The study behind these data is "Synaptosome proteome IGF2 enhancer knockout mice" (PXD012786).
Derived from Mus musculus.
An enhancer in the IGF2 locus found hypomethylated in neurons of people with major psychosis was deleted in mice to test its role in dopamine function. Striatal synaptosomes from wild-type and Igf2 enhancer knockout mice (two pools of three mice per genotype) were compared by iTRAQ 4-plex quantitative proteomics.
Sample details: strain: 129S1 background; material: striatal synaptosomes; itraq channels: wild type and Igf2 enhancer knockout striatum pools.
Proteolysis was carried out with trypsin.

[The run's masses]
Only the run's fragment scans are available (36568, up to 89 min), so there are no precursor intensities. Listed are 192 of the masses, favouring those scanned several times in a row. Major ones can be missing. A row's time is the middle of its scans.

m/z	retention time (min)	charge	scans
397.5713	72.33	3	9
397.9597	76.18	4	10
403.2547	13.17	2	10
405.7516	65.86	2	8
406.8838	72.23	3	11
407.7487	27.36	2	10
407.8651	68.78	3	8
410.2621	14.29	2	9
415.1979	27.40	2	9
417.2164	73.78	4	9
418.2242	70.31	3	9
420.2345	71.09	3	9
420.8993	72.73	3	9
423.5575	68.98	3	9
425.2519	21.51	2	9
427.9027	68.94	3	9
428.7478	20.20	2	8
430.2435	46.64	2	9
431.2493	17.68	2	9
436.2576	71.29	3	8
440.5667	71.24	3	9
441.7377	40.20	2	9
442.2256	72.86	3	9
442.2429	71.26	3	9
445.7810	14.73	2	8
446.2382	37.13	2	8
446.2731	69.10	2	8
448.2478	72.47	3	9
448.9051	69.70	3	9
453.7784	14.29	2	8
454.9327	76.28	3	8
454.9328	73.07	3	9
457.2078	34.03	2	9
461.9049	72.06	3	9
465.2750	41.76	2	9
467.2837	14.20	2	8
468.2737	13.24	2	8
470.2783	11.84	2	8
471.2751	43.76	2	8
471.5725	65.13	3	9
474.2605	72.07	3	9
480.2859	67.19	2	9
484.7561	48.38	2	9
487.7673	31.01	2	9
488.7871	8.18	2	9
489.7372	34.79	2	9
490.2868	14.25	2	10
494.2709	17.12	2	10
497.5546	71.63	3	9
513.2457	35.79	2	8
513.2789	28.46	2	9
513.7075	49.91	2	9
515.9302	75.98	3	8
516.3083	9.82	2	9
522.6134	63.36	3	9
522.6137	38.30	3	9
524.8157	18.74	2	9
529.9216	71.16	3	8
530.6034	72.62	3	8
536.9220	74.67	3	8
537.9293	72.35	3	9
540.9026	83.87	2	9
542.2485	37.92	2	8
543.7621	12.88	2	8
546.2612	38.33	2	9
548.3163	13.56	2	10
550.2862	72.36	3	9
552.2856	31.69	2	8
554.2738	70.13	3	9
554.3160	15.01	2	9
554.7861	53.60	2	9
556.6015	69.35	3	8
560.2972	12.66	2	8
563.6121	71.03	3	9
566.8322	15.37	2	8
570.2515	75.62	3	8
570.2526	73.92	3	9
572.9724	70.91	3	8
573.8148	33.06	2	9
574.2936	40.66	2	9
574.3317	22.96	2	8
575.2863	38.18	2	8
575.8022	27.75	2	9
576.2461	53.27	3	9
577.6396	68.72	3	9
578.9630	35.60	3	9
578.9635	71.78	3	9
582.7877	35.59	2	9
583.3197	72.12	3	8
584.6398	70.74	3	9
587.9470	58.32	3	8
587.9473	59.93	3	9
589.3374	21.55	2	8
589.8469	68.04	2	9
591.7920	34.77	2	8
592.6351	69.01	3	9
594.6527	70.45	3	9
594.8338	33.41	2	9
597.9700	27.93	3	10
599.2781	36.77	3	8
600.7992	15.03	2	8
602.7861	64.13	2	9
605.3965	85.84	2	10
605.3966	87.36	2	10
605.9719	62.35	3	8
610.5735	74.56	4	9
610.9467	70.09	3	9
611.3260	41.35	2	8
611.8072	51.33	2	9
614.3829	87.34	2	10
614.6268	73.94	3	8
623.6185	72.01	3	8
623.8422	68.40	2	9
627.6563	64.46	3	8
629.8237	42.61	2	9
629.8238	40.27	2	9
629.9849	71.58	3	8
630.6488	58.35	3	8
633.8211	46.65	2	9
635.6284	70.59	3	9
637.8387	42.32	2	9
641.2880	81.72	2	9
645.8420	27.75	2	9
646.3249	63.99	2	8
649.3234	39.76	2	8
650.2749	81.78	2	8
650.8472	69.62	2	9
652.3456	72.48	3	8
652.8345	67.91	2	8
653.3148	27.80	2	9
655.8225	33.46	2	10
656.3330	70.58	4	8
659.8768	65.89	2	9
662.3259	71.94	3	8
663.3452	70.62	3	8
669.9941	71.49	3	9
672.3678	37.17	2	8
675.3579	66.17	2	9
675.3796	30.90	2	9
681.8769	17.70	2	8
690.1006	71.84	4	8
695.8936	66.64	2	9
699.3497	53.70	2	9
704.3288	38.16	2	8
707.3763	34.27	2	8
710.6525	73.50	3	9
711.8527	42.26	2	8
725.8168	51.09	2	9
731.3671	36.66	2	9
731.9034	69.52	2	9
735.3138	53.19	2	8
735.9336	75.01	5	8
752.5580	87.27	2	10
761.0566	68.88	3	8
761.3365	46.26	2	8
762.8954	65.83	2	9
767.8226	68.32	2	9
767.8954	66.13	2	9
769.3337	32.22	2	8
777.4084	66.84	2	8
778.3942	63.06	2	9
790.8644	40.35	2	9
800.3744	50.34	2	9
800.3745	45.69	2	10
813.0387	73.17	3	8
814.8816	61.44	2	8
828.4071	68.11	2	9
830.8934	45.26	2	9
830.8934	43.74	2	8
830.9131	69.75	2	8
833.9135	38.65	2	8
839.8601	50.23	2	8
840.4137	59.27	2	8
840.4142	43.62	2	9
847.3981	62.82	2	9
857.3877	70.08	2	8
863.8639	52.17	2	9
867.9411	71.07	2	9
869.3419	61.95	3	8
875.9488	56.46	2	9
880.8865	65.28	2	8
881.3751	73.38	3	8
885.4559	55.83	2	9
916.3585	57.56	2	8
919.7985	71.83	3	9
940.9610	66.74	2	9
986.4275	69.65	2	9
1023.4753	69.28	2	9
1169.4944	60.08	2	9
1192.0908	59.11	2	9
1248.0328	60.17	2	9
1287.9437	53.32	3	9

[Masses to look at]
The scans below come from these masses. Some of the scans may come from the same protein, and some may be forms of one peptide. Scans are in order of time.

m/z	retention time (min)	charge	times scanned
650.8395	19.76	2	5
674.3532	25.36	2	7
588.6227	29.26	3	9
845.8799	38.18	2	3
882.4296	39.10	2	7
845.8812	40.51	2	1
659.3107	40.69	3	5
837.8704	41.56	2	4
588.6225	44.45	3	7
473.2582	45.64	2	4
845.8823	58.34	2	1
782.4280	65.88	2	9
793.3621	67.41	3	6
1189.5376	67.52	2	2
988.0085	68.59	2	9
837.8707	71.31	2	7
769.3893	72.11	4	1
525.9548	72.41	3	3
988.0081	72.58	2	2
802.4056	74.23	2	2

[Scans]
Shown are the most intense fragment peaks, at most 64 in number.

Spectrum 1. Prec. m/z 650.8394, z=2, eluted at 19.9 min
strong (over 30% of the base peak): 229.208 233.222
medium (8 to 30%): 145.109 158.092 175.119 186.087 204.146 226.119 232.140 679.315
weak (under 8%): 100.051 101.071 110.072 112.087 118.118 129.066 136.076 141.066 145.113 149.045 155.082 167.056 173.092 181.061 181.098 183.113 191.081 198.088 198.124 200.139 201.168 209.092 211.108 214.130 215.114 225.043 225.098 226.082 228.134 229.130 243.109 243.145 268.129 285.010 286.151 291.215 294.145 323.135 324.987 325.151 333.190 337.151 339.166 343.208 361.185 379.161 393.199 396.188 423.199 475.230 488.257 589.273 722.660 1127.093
Peptide call: (itraq4)-SEPQNLGGAAGR [highly likely]
Source protein: Ras-related protein Rab-5B (Rab5b, P61021)
Assigned peaks: 158.092: y1-NH3, 145.109: intact tag, 175.119: y1, 204.146: a1, 232.140: b1, 215.114: y2-NH3, 101.071: Q immonium, 112.087: R-NH3 immonium, 286.151: y3-NH3, 333.190: a2, 361.185: b2, 214.130: y2-H2O, 488.257: y6

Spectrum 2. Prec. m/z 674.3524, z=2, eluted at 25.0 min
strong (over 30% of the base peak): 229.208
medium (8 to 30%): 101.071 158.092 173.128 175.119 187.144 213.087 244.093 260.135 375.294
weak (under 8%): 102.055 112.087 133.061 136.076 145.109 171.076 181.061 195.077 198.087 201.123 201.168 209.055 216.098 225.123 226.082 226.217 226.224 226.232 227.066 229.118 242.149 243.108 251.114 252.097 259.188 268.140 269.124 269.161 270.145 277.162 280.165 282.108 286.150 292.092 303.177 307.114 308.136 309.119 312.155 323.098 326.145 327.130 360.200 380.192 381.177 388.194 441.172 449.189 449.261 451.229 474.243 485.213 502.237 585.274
Peptide call: (itraq4)-DQNTVETLQR [almost certain]
Source protein: Spectrin beta chain, non-erythrocytic 1 (Sptbn1, Q62261)
Assigned peaks: 175.119: y1, 260.135: b1, 101.071: Q immonium, 158.092: y1-NH3, 112.087: R-NH3 immonium, 502.237: b3, 145.109: intact tag, 585.274: b4-H2O, 286.150: y2-NH3, 102.055: E immonium, 388.194: b2, 474.243: a3, 360.200: a2, 303.177: y2, 485.213: b3-NH3

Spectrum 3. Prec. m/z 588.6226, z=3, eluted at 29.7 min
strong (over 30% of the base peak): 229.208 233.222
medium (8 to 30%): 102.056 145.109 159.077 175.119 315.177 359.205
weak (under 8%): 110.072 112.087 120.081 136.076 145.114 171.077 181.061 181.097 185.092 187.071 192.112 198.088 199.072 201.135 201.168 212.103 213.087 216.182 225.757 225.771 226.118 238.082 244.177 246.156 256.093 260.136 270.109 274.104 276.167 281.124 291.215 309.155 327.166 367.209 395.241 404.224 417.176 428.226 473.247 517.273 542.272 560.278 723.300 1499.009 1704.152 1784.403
Peptide call: (itraq4)-VDNSSLTGESEPQTR [highly likely]
Source protein: Sodium/potassium-transporting ATPase subunit alpha-3 (Atp1a3, Q6PIC6) (or a close relative)
Assigned peaks: 145.109: intact tag, 102.056: E immonium, 175.119: y1, 359.205: b2, 112.087: R-NH3 immonium, 216.182: a1, 244.177: b1, 473.247: b3, 276.167: y2, 404.224: y3, 542.272: b4-H2O, 560.278: b4

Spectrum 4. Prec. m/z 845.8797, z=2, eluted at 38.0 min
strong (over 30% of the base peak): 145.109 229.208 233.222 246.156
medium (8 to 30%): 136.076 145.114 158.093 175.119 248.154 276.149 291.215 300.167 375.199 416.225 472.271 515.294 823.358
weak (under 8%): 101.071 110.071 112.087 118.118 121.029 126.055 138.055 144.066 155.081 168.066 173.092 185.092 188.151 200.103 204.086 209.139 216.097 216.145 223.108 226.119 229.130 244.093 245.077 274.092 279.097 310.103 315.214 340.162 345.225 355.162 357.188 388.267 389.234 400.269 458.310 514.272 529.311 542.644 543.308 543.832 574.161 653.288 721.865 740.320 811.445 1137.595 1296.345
Peptide call: (itraq4)-MLTAQDM(ox)SYDEAR [almost certain]
Source protein: Spectrin beta chain, non-erythrocytic 1 (Sptbn1, Q62261)
Assigned peaks: 246.156: y2, 145.109: intact tag, 175.119: y1, 375.199: y3, 823.358: y7-CH4SO, 276.149: b1, 158.093: y1-NH3, 472.271: b3-H2O, 248.154: a1, 136.076: Y immonium, 389.234: b2, 740.320: y6, 112.087: R-NH3 immonium, 229.130: y2-NH3, 101.071: Q immonium, 653.288: y5, 357.188: y3-H2O, 543.308: b4-H2O

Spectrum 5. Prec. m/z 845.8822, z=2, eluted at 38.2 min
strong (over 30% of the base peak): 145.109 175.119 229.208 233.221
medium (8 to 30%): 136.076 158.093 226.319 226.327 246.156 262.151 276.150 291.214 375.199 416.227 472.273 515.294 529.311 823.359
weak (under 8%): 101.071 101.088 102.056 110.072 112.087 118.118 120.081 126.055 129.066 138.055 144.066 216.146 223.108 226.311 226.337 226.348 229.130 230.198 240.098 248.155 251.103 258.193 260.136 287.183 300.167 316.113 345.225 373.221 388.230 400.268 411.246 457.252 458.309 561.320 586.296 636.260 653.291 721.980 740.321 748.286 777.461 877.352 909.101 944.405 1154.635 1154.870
Same precursor as scan 4 and at about the same time. Shared peaks include that scan's b1, y1, y2, y3, y5 and y6.
Peptide call: (itraq4)-MLTAQDM(ox)SYDEAR [almost certain]
Source protein: Spectrin beta chain, non-erythrocytic 1 (Sptbn1, Q62261)
Assigned peaks: 175.119: y1, 145.109: intact tag, 246.156: y2, 375.199: y3, 823.359: y7-CH4SO, 472.273: b3-H2O, 158.093: y1-NH3, 276.150: b1, 136.076: Y immonium, 248.155: a1, 653.291: y5, 112.087: R-NH3 immonium, 101.071: Q immonium, 740.321: y6, 636.260: y5-NH3, 102.056: E immonium, 561.320: b4, 229.130: y2-NH3, 316.113: internal DEA

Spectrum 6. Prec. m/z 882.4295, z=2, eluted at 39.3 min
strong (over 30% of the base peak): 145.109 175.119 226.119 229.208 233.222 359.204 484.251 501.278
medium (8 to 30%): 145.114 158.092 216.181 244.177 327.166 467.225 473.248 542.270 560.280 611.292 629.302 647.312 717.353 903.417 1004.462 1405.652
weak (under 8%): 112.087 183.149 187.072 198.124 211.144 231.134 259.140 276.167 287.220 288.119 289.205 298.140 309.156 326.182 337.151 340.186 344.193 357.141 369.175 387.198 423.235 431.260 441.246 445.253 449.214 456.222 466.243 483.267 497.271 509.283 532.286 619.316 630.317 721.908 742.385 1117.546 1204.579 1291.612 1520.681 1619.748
The same neutral mass as scan 3, in a different charge state, but 10 min later. Shared peaks include that scan's b1, b2, b3, b4, y1 and y2.
Peptide call: (itraq4)-VDNSSLTGESEPQTR [almost certain]
Source protein: Sodium/potassium-transporting ATPase subunit alpha-3 (Atp1a3, Q6PIC6) (or a close relative)
Assigned peaks: 501.278: y4, 484.251: y4-NH3, 145.109: intact tag, 226.119: internal PQ, 175.119: y1, 359.204: b2, 717.353: y6, 629.302: b5-H2O, 1004.462: y9, 473.248: b3, 327.166: internal PQT, 903.417: y8, 542.270: b4-H2O, 244.177: b1, 216.181: a1, 560.280: b4, 647.312: b5, 1405.652: y13, 158.092: y1-NH3, 1204.579: y11, 259.140: y2-NH3, 1117.546: y10, 276.167: y2, 532.286: a4, 445.253: a3, 198.124: internal PQ-CO, 112.087: R-NH3 immonium, 1291.612: y12, 309.156: internal PQT-H2O, 742.385: b6-H2O, 456.222: b3-NH3, 619.316: a5, 630.317: y5, 387.198: y3-NH3, 1520.681: y14, 483.267: y4-H2O, 288.119: internal TGE, 187.072: internal GE

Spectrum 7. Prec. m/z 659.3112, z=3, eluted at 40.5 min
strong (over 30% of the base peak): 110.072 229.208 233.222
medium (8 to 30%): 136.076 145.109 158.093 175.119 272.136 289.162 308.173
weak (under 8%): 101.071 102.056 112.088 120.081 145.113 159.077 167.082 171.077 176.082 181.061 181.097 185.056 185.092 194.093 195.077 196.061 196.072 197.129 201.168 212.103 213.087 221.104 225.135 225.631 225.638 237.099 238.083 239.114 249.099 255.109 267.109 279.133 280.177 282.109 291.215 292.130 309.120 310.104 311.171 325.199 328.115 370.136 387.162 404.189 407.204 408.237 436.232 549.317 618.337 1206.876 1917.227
Peptide call: (itraq4)-YQLSIHETEDPN(deam)DNR [less likely]; or (itraq4)-YQLSIHETEDPNDNR selected as M+1 [less likely]
Deamidation and a 13C precursor both add about 1 Da.
Source protein: Sodium/potassium-transporting ATPase subunit alpha-3 (Atp1a3, Q6PIC6), if the peptide is right
Assigned peaks for the leading candidate: 110.072: H immonium, 175.119: y1, 136.076: Y immonium, 145.109: intact tag, 289.162: y2, 158.093: y1-NH3, 272.136: y2-NH3, 308.173: b1, 436.232: b2, 112.088: R-NH3 immonium, 102.056: E immonium, 101.071: Q immonium, 280.177: a1, 328.115: internal DPN(deam), 618.337: b4-H2O, 408.237: a2, 404.189: y3, 549.317: b3, 387.162: y3-NH3

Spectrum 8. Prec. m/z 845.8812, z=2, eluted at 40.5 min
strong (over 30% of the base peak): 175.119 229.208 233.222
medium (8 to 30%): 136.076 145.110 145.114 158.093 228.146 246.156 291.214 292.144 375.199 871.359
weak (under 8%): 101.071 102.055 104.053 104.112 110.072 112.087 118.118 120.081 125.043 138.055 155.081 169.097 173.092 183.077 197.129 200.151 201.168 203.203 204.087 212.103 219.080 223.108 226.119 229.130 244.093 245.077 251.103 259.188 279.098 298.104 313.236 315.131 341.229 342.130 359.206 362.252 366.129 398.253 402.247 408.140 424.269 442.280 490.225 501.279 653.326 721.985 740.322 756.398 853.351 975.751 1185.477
The same precursor as scan 5, but 2 min later. A modification may sit on another residue here, which would move the fragments between the two sites. Shared peaks include that scan's y1, y2, y3 and y6.
Peptide call: (itraq4)-M(ox)LTAQDMSYDEAR [almost certain]
Source protein: Spectrin beta chain, non-erythrocytic 1 (Sptbn1, Q62261)
Assigned peaks: 175.119: y1, 246.156: y2, 375.199: y3, 145.110: intact tag, 871.359: y7, 158.093: y1-NH3, 136.076: Y immonium, 292.144: b1, 228.146: y2-H2O, 229.130: y2-NH3, 112.087: R-NH3 immonium, 1185.477: y10, 442.280: b3-CH4SO, 101.071: Q immonium, 366.129: internal SYD, 315.131: internal AQD, 341.229: b2-CH4SO, 853.351: y7-H2O, 740.322: y6, 490.225: y4, 104.053: M immonium, 756.398: b6-CH4SO, 408.140: internal YDE, 102.055: E immonium

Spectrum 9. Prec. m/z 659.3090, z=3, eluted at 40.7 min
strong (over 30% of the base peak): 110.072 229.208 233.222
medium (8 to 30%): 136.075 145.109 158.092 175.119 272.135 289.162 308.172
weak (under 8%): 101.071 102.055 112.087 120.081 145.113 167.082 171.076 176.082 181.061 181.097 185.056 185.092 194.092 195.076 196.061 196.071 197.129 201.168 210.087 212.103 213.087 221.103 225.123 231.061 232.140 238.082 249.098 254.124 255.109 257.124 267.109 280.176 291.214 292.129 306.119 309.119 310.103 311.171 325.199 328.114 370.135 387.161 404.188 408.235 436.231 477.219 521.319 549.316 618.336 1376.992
Peptide call: (itraq4)-YQLSIHETEDPN(deam)DNR [less likely]
Source protein: Sodium/potassium-transporting ATPase subunit alpha-3 (Atp1a3, Q6PIC6), if the peptide is right
Assigned peaks: 110.072: H immonium, 175.119: y1, 145.109: intact tag, 136.075: Y immonium, 289.162: y2, 272.135: y2-NH3, 158.092: y1-NH3, 308.172: b1, 436.231: b2, 213.087: internal DP, 112.087: R-NH3 immonium, 102.055: E immonium, 185.092: internal DP-CO, 328.114: internal DPN(deam), 101.071: Q immonium, 280.176: a1, 618.336: b4-H2O, 267.109: internal HE, 231.061: internal N(deam)D, 408.235: a2, 249.098: internal HE-H2O, 404.188: y3, 549.316: b3, 387.161: y3-NH3, 521.319: a3

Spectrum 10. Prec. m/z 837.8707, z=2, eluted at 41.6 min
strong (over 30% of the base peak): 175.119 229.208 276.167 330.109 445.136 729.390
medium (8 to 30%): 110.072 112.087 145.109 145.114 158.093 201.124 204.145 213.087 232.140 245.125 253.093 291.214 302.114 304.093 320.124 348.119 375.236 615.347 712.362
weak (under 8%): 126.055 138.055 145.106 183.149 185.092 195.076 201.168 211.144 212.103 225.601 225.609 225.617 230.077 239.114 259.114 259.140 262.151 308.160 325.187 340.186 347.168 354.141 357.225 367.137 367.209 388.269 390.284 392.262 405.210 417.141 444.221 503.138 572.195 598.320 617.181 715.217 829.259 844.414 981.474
Peptide call: (itraq4)-SPDC(mmts)THDNPLETR [almost certain]
Source protein: Sodium/potassium-transporting ATPase subunit alpha-3 (Atp1a3, Q6PIC6)
Assigned peaks: 175.119: y1, 729.390: y6, 276.167: y2, 110.072: H immonium, 145.109: intact tag, 158.093: y1-NH3, 232.140: b1, 204.145: a1, 615.347: y5, 712.362: y6-NH3, 112.087: R-NH3 immonium, 444.221: b3, 259.140: y2-NH3, 981.474: y8, 844.414: y7, 367.137: internal HDN, 503.138: internal DC(mmts)TH, 340.186: internal PLE, 715.217: internal PDC(mmts)THD, 354.141: internal THD, 598.320: y5-NH3, 325.187: internal NPL, 405.210: y3

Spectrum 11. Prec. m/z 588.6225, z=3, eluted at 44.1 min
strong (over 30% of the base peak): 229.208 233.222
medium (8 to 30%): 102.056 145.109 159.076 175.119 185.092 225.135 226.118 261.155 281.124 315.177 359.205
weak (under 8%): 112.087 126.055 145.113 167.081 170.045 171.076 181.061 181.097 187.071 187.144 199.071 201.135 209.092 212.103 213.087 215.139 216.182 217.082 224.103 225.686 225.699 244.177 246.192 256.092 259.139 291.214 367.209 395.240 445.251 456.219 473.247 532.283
The same precursor as scan 3, but 14 min later. Shared peaks include that scan's b1, b2, b3 and y1.
Peptide call: (itraq4)-VDNSSLTGESEPQTR [highly likely]
Source protein: Sodium/potassium-transporting ATPase subunit alpha-3 (Atp1a3, Q6PIC6) (or a close relative)
Assigned peaks: 145.109: intact tag, 102.056: E immonium, 175.119: y1, 359.205: b2, 112.087: R-NH3 immonium, 216.182: a1, 244.177: b1, 473.247: b3, 259.139: y2-NH3, 445.251: a3, 456.219: b3-NH3

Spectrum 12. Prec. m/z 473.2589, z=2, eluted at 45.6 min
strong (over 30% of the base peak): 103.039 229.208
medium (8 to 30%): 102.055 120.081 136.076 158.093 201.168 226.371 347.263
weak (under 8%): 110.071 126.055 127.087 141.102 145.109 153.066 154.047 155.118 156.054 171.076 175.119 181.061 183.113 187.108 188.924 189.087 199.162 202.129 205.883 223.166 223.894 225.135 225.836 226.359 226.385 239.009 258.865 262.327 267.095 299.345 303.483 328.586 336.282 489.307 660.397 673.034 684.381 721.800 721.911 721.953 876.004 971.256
Peptide call: no confident match

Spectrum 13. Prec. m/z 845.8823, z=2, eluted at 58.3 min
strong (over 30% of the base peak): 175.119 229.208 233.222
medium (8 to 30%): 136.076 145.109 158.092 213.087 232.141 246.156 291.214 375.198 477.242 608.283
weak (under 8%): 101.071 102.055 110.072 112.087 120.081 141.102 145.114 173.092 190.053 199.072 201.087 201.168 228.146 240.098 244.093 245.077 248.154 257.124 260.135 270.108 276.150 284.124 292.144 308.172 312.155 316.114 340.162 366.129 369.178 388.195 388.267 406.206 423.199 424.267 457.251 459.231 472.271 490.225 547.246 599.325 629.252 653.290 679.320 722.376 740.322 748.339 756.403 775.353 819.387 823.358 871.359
The same precursor as scan 5, but 20 min later. A modification may sit on another residue here, which would move the fragments between the two sites. Shared peaks include scan 5's y1, y2, y3, y5 and y6.
Peptide call: (itraq4)-M(ox)LTAQDMSYDEAR [almost certain]
Source protein: Spectrin beta chain, non-erythrocytic 1 (Sptbn1, Q62261)
Assigned peaks: 175.119: y1, 145.109: intact tag, 246.156: y2, 158.092: y1-NH3, 375.198: y3, 136.076: Y immonium, 102.055: E immonium, 871.359: y7, 228.146: y2-H2O, 112.087: R-NH3 immonium, 101.071: Q immonium, 740.322: y6, 292.144: b1, 756.403: b6-CH4SO, 490.225: y4, 653.290: y5

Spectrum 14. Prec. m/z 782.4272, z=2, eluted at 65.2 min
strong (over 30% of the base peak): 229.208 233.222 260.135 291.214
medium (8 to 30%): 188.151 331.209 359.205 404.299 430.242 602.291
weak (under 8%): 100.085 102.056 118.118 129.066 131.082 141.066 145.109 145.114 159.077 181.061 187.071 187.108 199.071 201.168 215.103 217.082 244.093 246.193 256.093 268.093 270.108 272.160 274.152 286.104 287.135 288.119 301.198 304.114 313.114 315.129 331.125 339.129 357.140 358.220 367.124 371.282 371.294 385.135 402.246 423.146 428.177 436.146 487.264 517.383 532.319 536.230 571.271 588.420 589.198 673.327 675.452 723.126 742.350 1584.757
Peptide call: (itraq4)-DVAGDASESALLK(itraq4) [almost certain]
Source protein: Sodium/potassium-transporting ATPase subunit alpha-3 (Atp1a3, Q6PIC6)
Assigned peaks: 260.135: b1, 291.214: y1, 602.291: b5, 404.299: y2, 359.205: b2, 331.209: a2, 430.242: b3, 244.093: internal AGD, 145.109: intact tag, 286.104: internal SES-H2O, 673.327: b6, 270.108: internal ASE-H2O, 487.264: b4, 517.383: y3, 742.350: b7-H2O, 304.114: internal SES, 102.056: E immonium, 402.246: a3, 272.160: internal SAL, 288.119: internal ASE, 315.129: internal AGDA, 588.420: y4, 675.452: y5, 331.125: internal GDAS

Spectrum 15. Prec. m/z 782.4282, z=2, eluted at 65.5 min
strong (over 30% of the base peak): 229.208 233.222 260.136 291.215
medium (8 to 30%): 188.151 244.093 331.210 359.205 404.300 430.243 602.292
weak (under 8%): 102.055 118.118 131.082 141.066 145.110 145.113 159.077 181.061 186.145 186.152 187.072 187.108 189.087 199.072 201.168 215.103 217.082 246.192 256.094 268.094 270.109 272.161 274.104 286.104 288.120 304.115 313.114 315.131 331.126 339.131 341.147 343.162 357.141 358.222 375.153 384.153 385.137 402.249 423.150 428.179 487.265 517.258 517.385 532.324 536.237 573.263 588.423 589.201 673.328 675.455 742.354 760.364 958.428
Same precursor as scan 14 and at about the same time. Recurring here: that scan's b4, b5, b6, y1, y2, y3, y4 and y5.
Peptide call: (itraq4)-DVAGDASESALLK(itraq4) [almost certain]
Source protein: Sodium/potassium-transporting ATPase subunit alpha-3 (Atp1a3, Q6PIC6)
Assigned peaks: 260.136: b1, 291.215: y1, 602.292: b5, 404.300: y2, 359.205: b2, 331.210: a2, 430.243: b3, 244.093: internal AGD, 145.110: intact tag, 286.104: internal SES-H2O, 270.109: internal ASE-H2O, 517.385: y3, 487.265: b4, 102.055: E immonium, 673.328: b6, 742.354: b7-H2O, 304.115: internal SES, 272.161: internal SAL, 315.131: internal AGDA, 958.428: b9-H2O, 256.094: internal DAS-H2O, 675.455: y5, 402.249: a3, 343.162: internal VAGD, 274.104: internal DAS, 288.120: internal ASE, 760.364: b7, 375.153: internal ASES, 331.126: internal GDAS, 588.423: y4

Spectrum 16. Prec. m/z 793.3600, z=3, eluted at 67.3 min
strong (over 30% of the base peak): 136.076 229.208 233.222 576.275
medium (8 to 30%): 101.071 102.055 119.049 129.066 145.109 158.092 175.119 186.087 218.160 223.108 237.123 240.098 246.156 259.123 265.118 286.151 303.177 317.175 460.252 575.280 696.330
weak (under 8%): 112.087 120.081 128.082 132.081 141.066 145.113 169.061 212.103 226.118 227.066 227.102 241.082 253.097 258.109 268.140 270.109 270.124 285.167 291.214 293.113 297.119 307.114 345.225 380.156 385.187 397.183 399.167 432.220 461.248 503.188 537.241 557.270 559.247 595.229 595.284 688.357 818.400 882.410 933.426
Peptide call: (itraq4)-TVN(deam)DLEDSYGQQWTYEQR selected as M+1 [highly likely]
Source protein: Sodium/potassium-transporting ATPase subunit alpha-3 (Atp1a3, Q6PIC6)
Assigned peaks: 136.076: Y immonium, 175.119: y1, 303.177: y2, 575.280: b4, 246.156: b1, 460.252: b3, 102.055: E immonium, 218.160: a1, 101.071: Q immonium, 286.151: y2-NH3, 158.092: y1-NH3, 145.109: intact tag, 696.330: y5, 595.284: y4, 345.225: b2, 688.357: b5, 112.087: R-NH3 immonium, 432.220: y3, 882.410: y6, 557.270: b4-H2O, 285.167: y2-H2O

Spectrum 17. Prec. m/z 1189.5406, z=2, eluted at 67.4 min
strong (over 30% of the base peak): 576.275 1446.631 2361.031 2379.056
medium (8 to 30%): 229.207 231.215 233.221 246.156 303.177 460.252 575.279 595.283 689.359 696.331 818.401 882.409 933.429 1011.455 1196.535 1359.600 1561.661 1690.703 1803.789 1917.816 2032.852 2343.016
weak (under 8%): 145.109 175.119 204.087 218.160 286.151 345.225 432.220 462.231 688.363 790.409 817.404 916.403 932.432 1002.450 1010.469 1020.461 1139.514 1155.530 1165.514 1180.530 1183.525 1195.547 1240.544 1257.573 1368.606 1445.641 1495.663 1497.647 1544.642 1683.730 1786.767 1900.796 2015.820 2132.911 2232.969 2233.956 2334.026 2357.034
Peptide call: (itraq4)-TVN(deam)DLEDSYGQQWTYEQR selected as M+1 [highly likely]
Source protein: Sodium/potassium-transporting ATPase subunit alpha-3 (Atp1a3, Q6PIC6)
Assigned peaks: 933.429: b7 M+1, 460.252: b3, 882.409: y6, 696.331: y5, 1917.816: y15, 303.177: y2, 818.401: b6 M+1, 575.279: b4, 2032.852: y16, 595.283: y4, 246.156: b1, 175.119: y1, 432.220: y3, 345.225: b2, 932.432: b7, 218.160: a1, 1180.530: p-NH3++, 1445.641: y11, 817.404: b6, 1195.547: y9, 145.109: intact tag, 688.363: b5, 286.151: y2-NH3, 2015.820: y16-NH3, 1900.796: y15-NH3, 1010.469: y7, 1495.663: b12

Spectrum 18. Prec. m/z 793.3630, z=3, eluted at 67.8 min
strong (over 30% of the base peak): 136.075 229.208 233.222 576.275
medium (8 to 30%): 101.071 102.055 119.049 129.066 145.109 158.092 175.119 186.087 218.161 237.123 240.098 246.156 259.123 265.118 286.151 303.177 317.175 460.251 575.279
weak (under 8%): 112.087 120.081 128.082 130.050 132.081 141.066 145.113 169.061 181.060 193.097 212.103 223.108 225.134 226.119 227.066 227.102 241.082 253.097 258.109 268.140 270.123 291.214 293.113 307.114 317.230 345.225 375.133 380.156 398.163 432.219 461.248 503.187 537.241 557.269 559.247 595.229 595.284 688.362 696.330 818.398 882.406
Peptide call: (itraq4)-TVN(deam)DLEDSYGQQWTYEQR selected as M+1 [highly likely]
Source protein: Sodium/potassium-transporting ATPase subunit alpha-3 (Atp1a3, Q6PIC6)
Assigned peaks: 136.075: Y immonium, 175.119: y1, 575.279: b4, 303.177: y2, 246.156: b1, 102.055: E immonium, 218.161: a1, 101.071: Q immonium, 460.251: b3, 158.092: y1-NH3, 286.151: y2-NH3, 145.109: intact tag, 696.330: y5, 345.225: b2, 595.284: y4, 432.219: y3, 112.087: R-NH3 immonium, 688.362: b5, 557.269: b4-H2O, 882.406: y6, 317.230: a2

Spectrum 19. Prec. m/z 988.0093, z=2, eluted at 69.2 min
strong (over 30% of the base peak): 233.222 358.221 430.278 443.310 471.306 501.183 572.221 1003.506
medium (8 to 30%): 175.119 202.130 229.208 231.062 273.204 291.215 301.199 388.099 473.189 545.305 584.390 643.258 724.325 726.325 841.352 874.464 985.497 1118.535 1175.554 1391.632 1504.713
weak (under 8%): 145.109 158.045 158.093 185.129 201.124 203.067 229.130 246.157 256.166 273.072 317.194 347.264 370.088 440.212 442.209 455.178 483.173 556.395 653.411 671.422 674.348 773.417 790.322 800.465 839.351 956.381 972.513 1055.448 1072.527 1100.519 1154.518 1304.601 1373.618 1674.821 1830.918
Peptide call: (itraq4)-GVGIISEGN(deam)ETVEDIAAR [almost certain]
Source protein: Sodium/potassium-transporting ATPase subunit alpha-3 (Atp1a3, Q6PIC6) (or a close relative)
Assigned peaks: 358.221: b3, 471.306: b4, 443.310: a4, 430.278: y4, 1003.506: y9, 1391.632: y13, 1175.554: y11, 175.119: y1, 584.390: b5, 202.130: b1, 273.204: a2, 1504.713: y14, 301.199: b2, 545.305: y5, 874.464: y8, 1118.535: y10, 985.497: y9-H2O, 653.411: b6-H2O, 317.194: y3, 1304.601: y12, 671.422: b6, 674.348: y6, 556.395: a5, 1674.821: y16, 1100.519: y10-H2O, 145.109: intact tag, 229.130: y2-NH3, 773.417: y7, 158.093: y1-NH3, 201.124: internal IS, 185.129: internal IA, 972.513: b9, 800.465: b7, 256.166: internal IAA, 246.157: y2, 1373.618: y13-H2O

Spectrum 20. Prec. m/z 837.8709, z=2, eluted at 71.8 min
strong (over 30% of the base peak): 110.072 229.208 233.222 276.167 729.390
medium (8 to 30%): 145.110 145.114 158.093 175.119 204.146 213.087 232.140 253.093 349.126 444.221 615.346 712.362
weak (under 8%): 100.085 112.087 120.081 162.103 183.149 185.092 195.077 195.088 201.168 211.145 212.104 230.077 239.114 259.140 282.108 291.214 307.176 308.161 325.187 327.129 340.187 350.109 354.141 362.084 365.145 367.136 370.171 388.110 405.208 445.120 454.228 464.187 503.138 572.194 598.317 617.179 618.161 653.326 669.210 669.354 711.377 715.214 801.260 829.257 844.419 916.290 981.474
Same precursor as scan 10, but 30 min later. Shared peaks include scan 10's b3, y1, y2, y3, y5, y6, y7 and y8.
Peptide call: (itraq4)-SPDC(mmts)THDNPLETR [almost certain]
Source protein: Sodium/potassium-transporting ATPase subunit alpha-3 (Atp1a3, Q6PIC6)
Assigned peaks: 276.167: y2, 110.072: H immonium, 729.390: y6, 145.110: intact tag, 175.119: y1, 615.346: y5, 204.146: a1, 232.140: b1, 444.221: b3, 712.362: y6-NH3, 158.093: y1-NH3, 367.136: internal HDN, 340.187: internal PLE, 981.474: y8, 844.419: y7, 259.140: y2-NH3, 503.138: internal DC(mmts)TH, 715.214: internal PDC(mmts)THD, 325.187: internal NPL, 362.084: internal PDC(mmts), 354.141: internal THD, 598.317: y5-NH3, 112.087: R-NH3 immonium, 327.129: internal DNP, 454.228: internal NPLE, 405.208: y3, 388.110: internal C(mmts)TH, 464.187: internal HDNP, 711.377: y6-H2O

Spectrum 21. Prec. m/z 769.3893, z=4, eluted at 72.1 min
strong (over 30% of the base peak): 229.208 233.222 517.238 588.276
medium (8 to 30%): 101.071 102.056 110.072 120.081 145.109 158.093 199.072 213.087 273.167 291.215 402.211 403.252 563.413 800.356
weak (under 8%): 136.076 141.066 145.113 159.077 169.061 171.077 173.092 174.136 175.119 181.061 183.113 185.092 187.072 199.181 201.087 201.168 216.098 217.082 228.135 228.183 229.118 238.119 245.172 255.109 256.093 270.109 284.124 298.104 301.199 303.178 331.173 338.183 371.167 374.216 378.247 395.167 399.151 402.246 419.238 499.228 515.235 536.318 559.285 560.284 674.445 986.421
Peptide call: unassigned

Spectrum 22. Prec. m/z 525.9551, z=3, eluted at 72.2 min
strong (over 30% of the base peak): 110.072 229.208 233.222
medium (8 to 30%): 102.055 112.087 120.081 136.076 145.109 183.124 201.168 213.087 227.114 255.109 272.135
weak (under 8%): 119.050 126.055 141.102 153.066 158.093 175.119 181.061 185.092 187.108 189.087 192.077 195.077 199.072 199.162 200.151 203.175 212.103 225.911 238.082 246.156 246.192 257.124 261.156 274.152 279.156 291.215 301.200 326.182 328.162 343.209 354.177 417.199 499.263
Peptide call: RDVAGDASESALLK(itraq4) [less likely]
Source protein: Sodium/potassium-transporting ATPase subunit alpha-3 (Atp1a3, Q6PIC6), if the peptide is right
Assigned peaks: 112.087: R-NH3 immonium, 255.109: b2-NH3, 102.055: E immonium, 272.135: b2, 145.109: intact tag, 291.215: y1, 343.209: a3, 354.177: b3-NH3, 499.263: b5

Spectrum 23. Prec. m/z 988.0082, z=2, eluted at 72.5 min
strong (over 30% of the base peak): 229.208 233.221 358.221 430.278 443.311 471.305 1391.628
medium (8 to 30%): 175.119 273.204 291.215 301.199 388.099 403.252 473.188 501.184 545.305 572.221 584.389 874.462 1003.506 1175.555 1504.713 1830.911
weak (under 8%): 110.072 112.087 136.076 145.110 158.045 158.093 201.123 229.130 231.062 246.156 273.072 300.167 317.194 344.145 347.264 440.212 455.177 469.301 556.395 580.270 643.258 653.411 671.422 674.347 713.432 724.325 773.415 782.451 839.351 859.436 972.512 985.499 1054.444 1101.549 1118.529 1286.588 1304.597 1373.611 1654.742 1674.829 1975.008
Same precursor as scan 19, but 3 min later. Recurring here: that scan's y8, y9, y10, y11, y12, y13, y14 and y16.
Peptide call: (itraq4)-GVGIISEGN(deam)ETVEDIAAR [almost certain]
Source protein: Sodium/potassium-transporting ATPase subunit alpha-3 (Atp1a3, Q6PIC6) (or a close relative)
Assigned peaks: 358.221: b3, 471.305: b4, 430.278: y4, 443.311: a4, 1391.628: y13, 1003.506: y9, 1504.713: y14, 175.119: y1, 1175.555: y11, 584.389: b5, 273.204: a2, 301.199: b2, 545.305: y5, 874.462: y8, 145.110: intact tag, 317.194: y3, 1975.008: p, 1304.597: y12, 653.411: b6-H2O, 1286.588: y12-H2O, 972.512: b9, 229.130: y2-NH3, 158.093: y1-NH3, 773.415: y7, 674.347: y6, 1674.829: y16, 556.395: a5, 1118.529: y10, 671.422: b6, 1373.611: y13-H2O, 985.499: y9-H2O, 201.123: internal IS, 246.156: y2, 300.167: y3-NH3, 782.451: b7-H2O, 1101.549: b10, 344.145: internal VED, 112.087: R-NH3 immonium

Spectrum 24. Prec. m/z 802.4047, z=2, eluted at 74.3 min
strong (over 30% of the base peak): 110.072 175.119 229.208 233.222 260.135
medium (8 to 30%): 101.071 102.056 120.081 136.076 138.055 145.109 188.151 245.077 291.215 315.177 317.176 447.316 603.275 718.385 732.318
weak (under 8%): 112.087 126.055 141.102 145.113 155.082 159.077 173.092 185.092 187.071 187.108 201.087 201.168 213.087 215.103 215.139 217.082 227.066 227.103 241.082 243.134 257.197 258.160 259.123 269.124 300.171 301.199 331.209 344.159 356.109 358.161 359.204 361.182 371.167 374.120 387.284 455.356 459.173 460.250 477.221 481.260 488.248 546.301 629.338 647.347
Peptide call: (itraq4)-DVEDEILWVGER [almost certain]
Source protein: Spectrin beta chain, non-erythrocytic 1 (Sptbn1, Q62261)
Assigned peaks: 260.135: b1, 175.119: y1, 603.275: b4, 102.056: E immonium, 145.109: intact tag, 732.318: b5, 112.087: R-NH3 immonium, 488.248: b3, 361.182: y3, 359.204: b2, 460.250: y4, 331.209: a2, 344.159: y3-NH3

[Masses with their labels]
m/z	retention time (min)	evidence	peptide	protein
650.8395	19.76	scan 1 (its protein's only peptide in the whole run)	(itraq4)-SEPQNLGGAAGR	Rab5b (rests on one peptide)
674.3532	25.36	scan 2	(itraq4)-DQNTVETLQR	Sptbn1
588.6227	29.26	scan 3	(itraq4)-VDNSSLTGESEPQTR	Atp1a3 (or a close relative)
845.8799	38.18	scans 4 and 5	(itraq4)-MLTAQDM(ox)SYDEAR	Sptbn1
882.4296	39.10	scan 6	(itraq4)-VDNSSLTGESEPQTR	Atp1a3 (or a close relative)
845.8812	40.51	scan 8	(itraq4)-M(ox)LTAQDMSYDEAR	Sptbn1
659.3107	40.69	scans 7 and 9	(itraq4)-YQLSIHETEDPN(deam)DNR (only a guess)	Atp1a3, if the peptide is right
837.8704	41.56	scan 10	(itraq4)-SPDC(mmts)THDNPLETR	Atp1a3
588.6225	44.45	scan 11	(itraq4)-VDNSSLTGESEPQTR	Atp1a3 (or a close relative)
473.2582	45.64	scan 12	unknown	-
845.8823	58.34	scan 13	(itraq4)-M(ox)LTAQDMSYDEAR	Sptbn1
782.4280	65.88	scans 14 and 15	(itraq4)-DVAGDASESALLK(itraq4)	Atp1a3
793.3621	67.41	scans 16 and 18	(itraq4)-TVN(deam)DLEDSYGQQWTYEQR selected as M+1	Atp1a3
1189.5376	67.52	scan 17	(itraq4)-TVN(deam)DLEDSYGQQWTYEQR selected as M+1	Atp1a3
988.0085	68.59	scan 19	(itraq4)-GVGIISEGN(deam)ETVEDIAAR	Atp1a3 (or a close relative)
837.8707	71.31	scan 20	(itraq4)-SPDC(mmts)THDNPLETR	Atp1a3
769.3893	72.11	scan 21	unknown	-
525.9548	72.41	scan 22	RDVAGDASESALLK(itraq4) (only a guess)	Atp1a3, if the peptide is right
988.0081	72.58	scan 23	(itraq4)-GVGIISEGN(deam)ETVEDIAAR	Atp1a3 (or a close relative)
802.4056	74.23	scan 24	(itraq4)-DVEDEILWVGER	Sptbn1

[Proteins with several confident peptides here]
- Scans 2, 4, 5, 8, 13 and 24: 3 peptides of Spectrin beta chain, non-erythrocytic 1 (Sptbn1, Q62261). These scans cover residues 1295-1307, 1493-1504 and 1835-1844 of its 2363 residues.
- Scans 3, 6, 10, 11, 14, 15, 16, 17, 18, 19, 20 and 23: 5 peptides of Sodium/potassium-transporting ATPase subunit alpha-3 (Atp1a3, Q6PIC6). These scans cover residues 203-230, 436-448, 620-637 and 884-901 of its 1013 residues. 2 of the peptides could also come from a close relative. Scans 7, 9 and 22 may belong here too.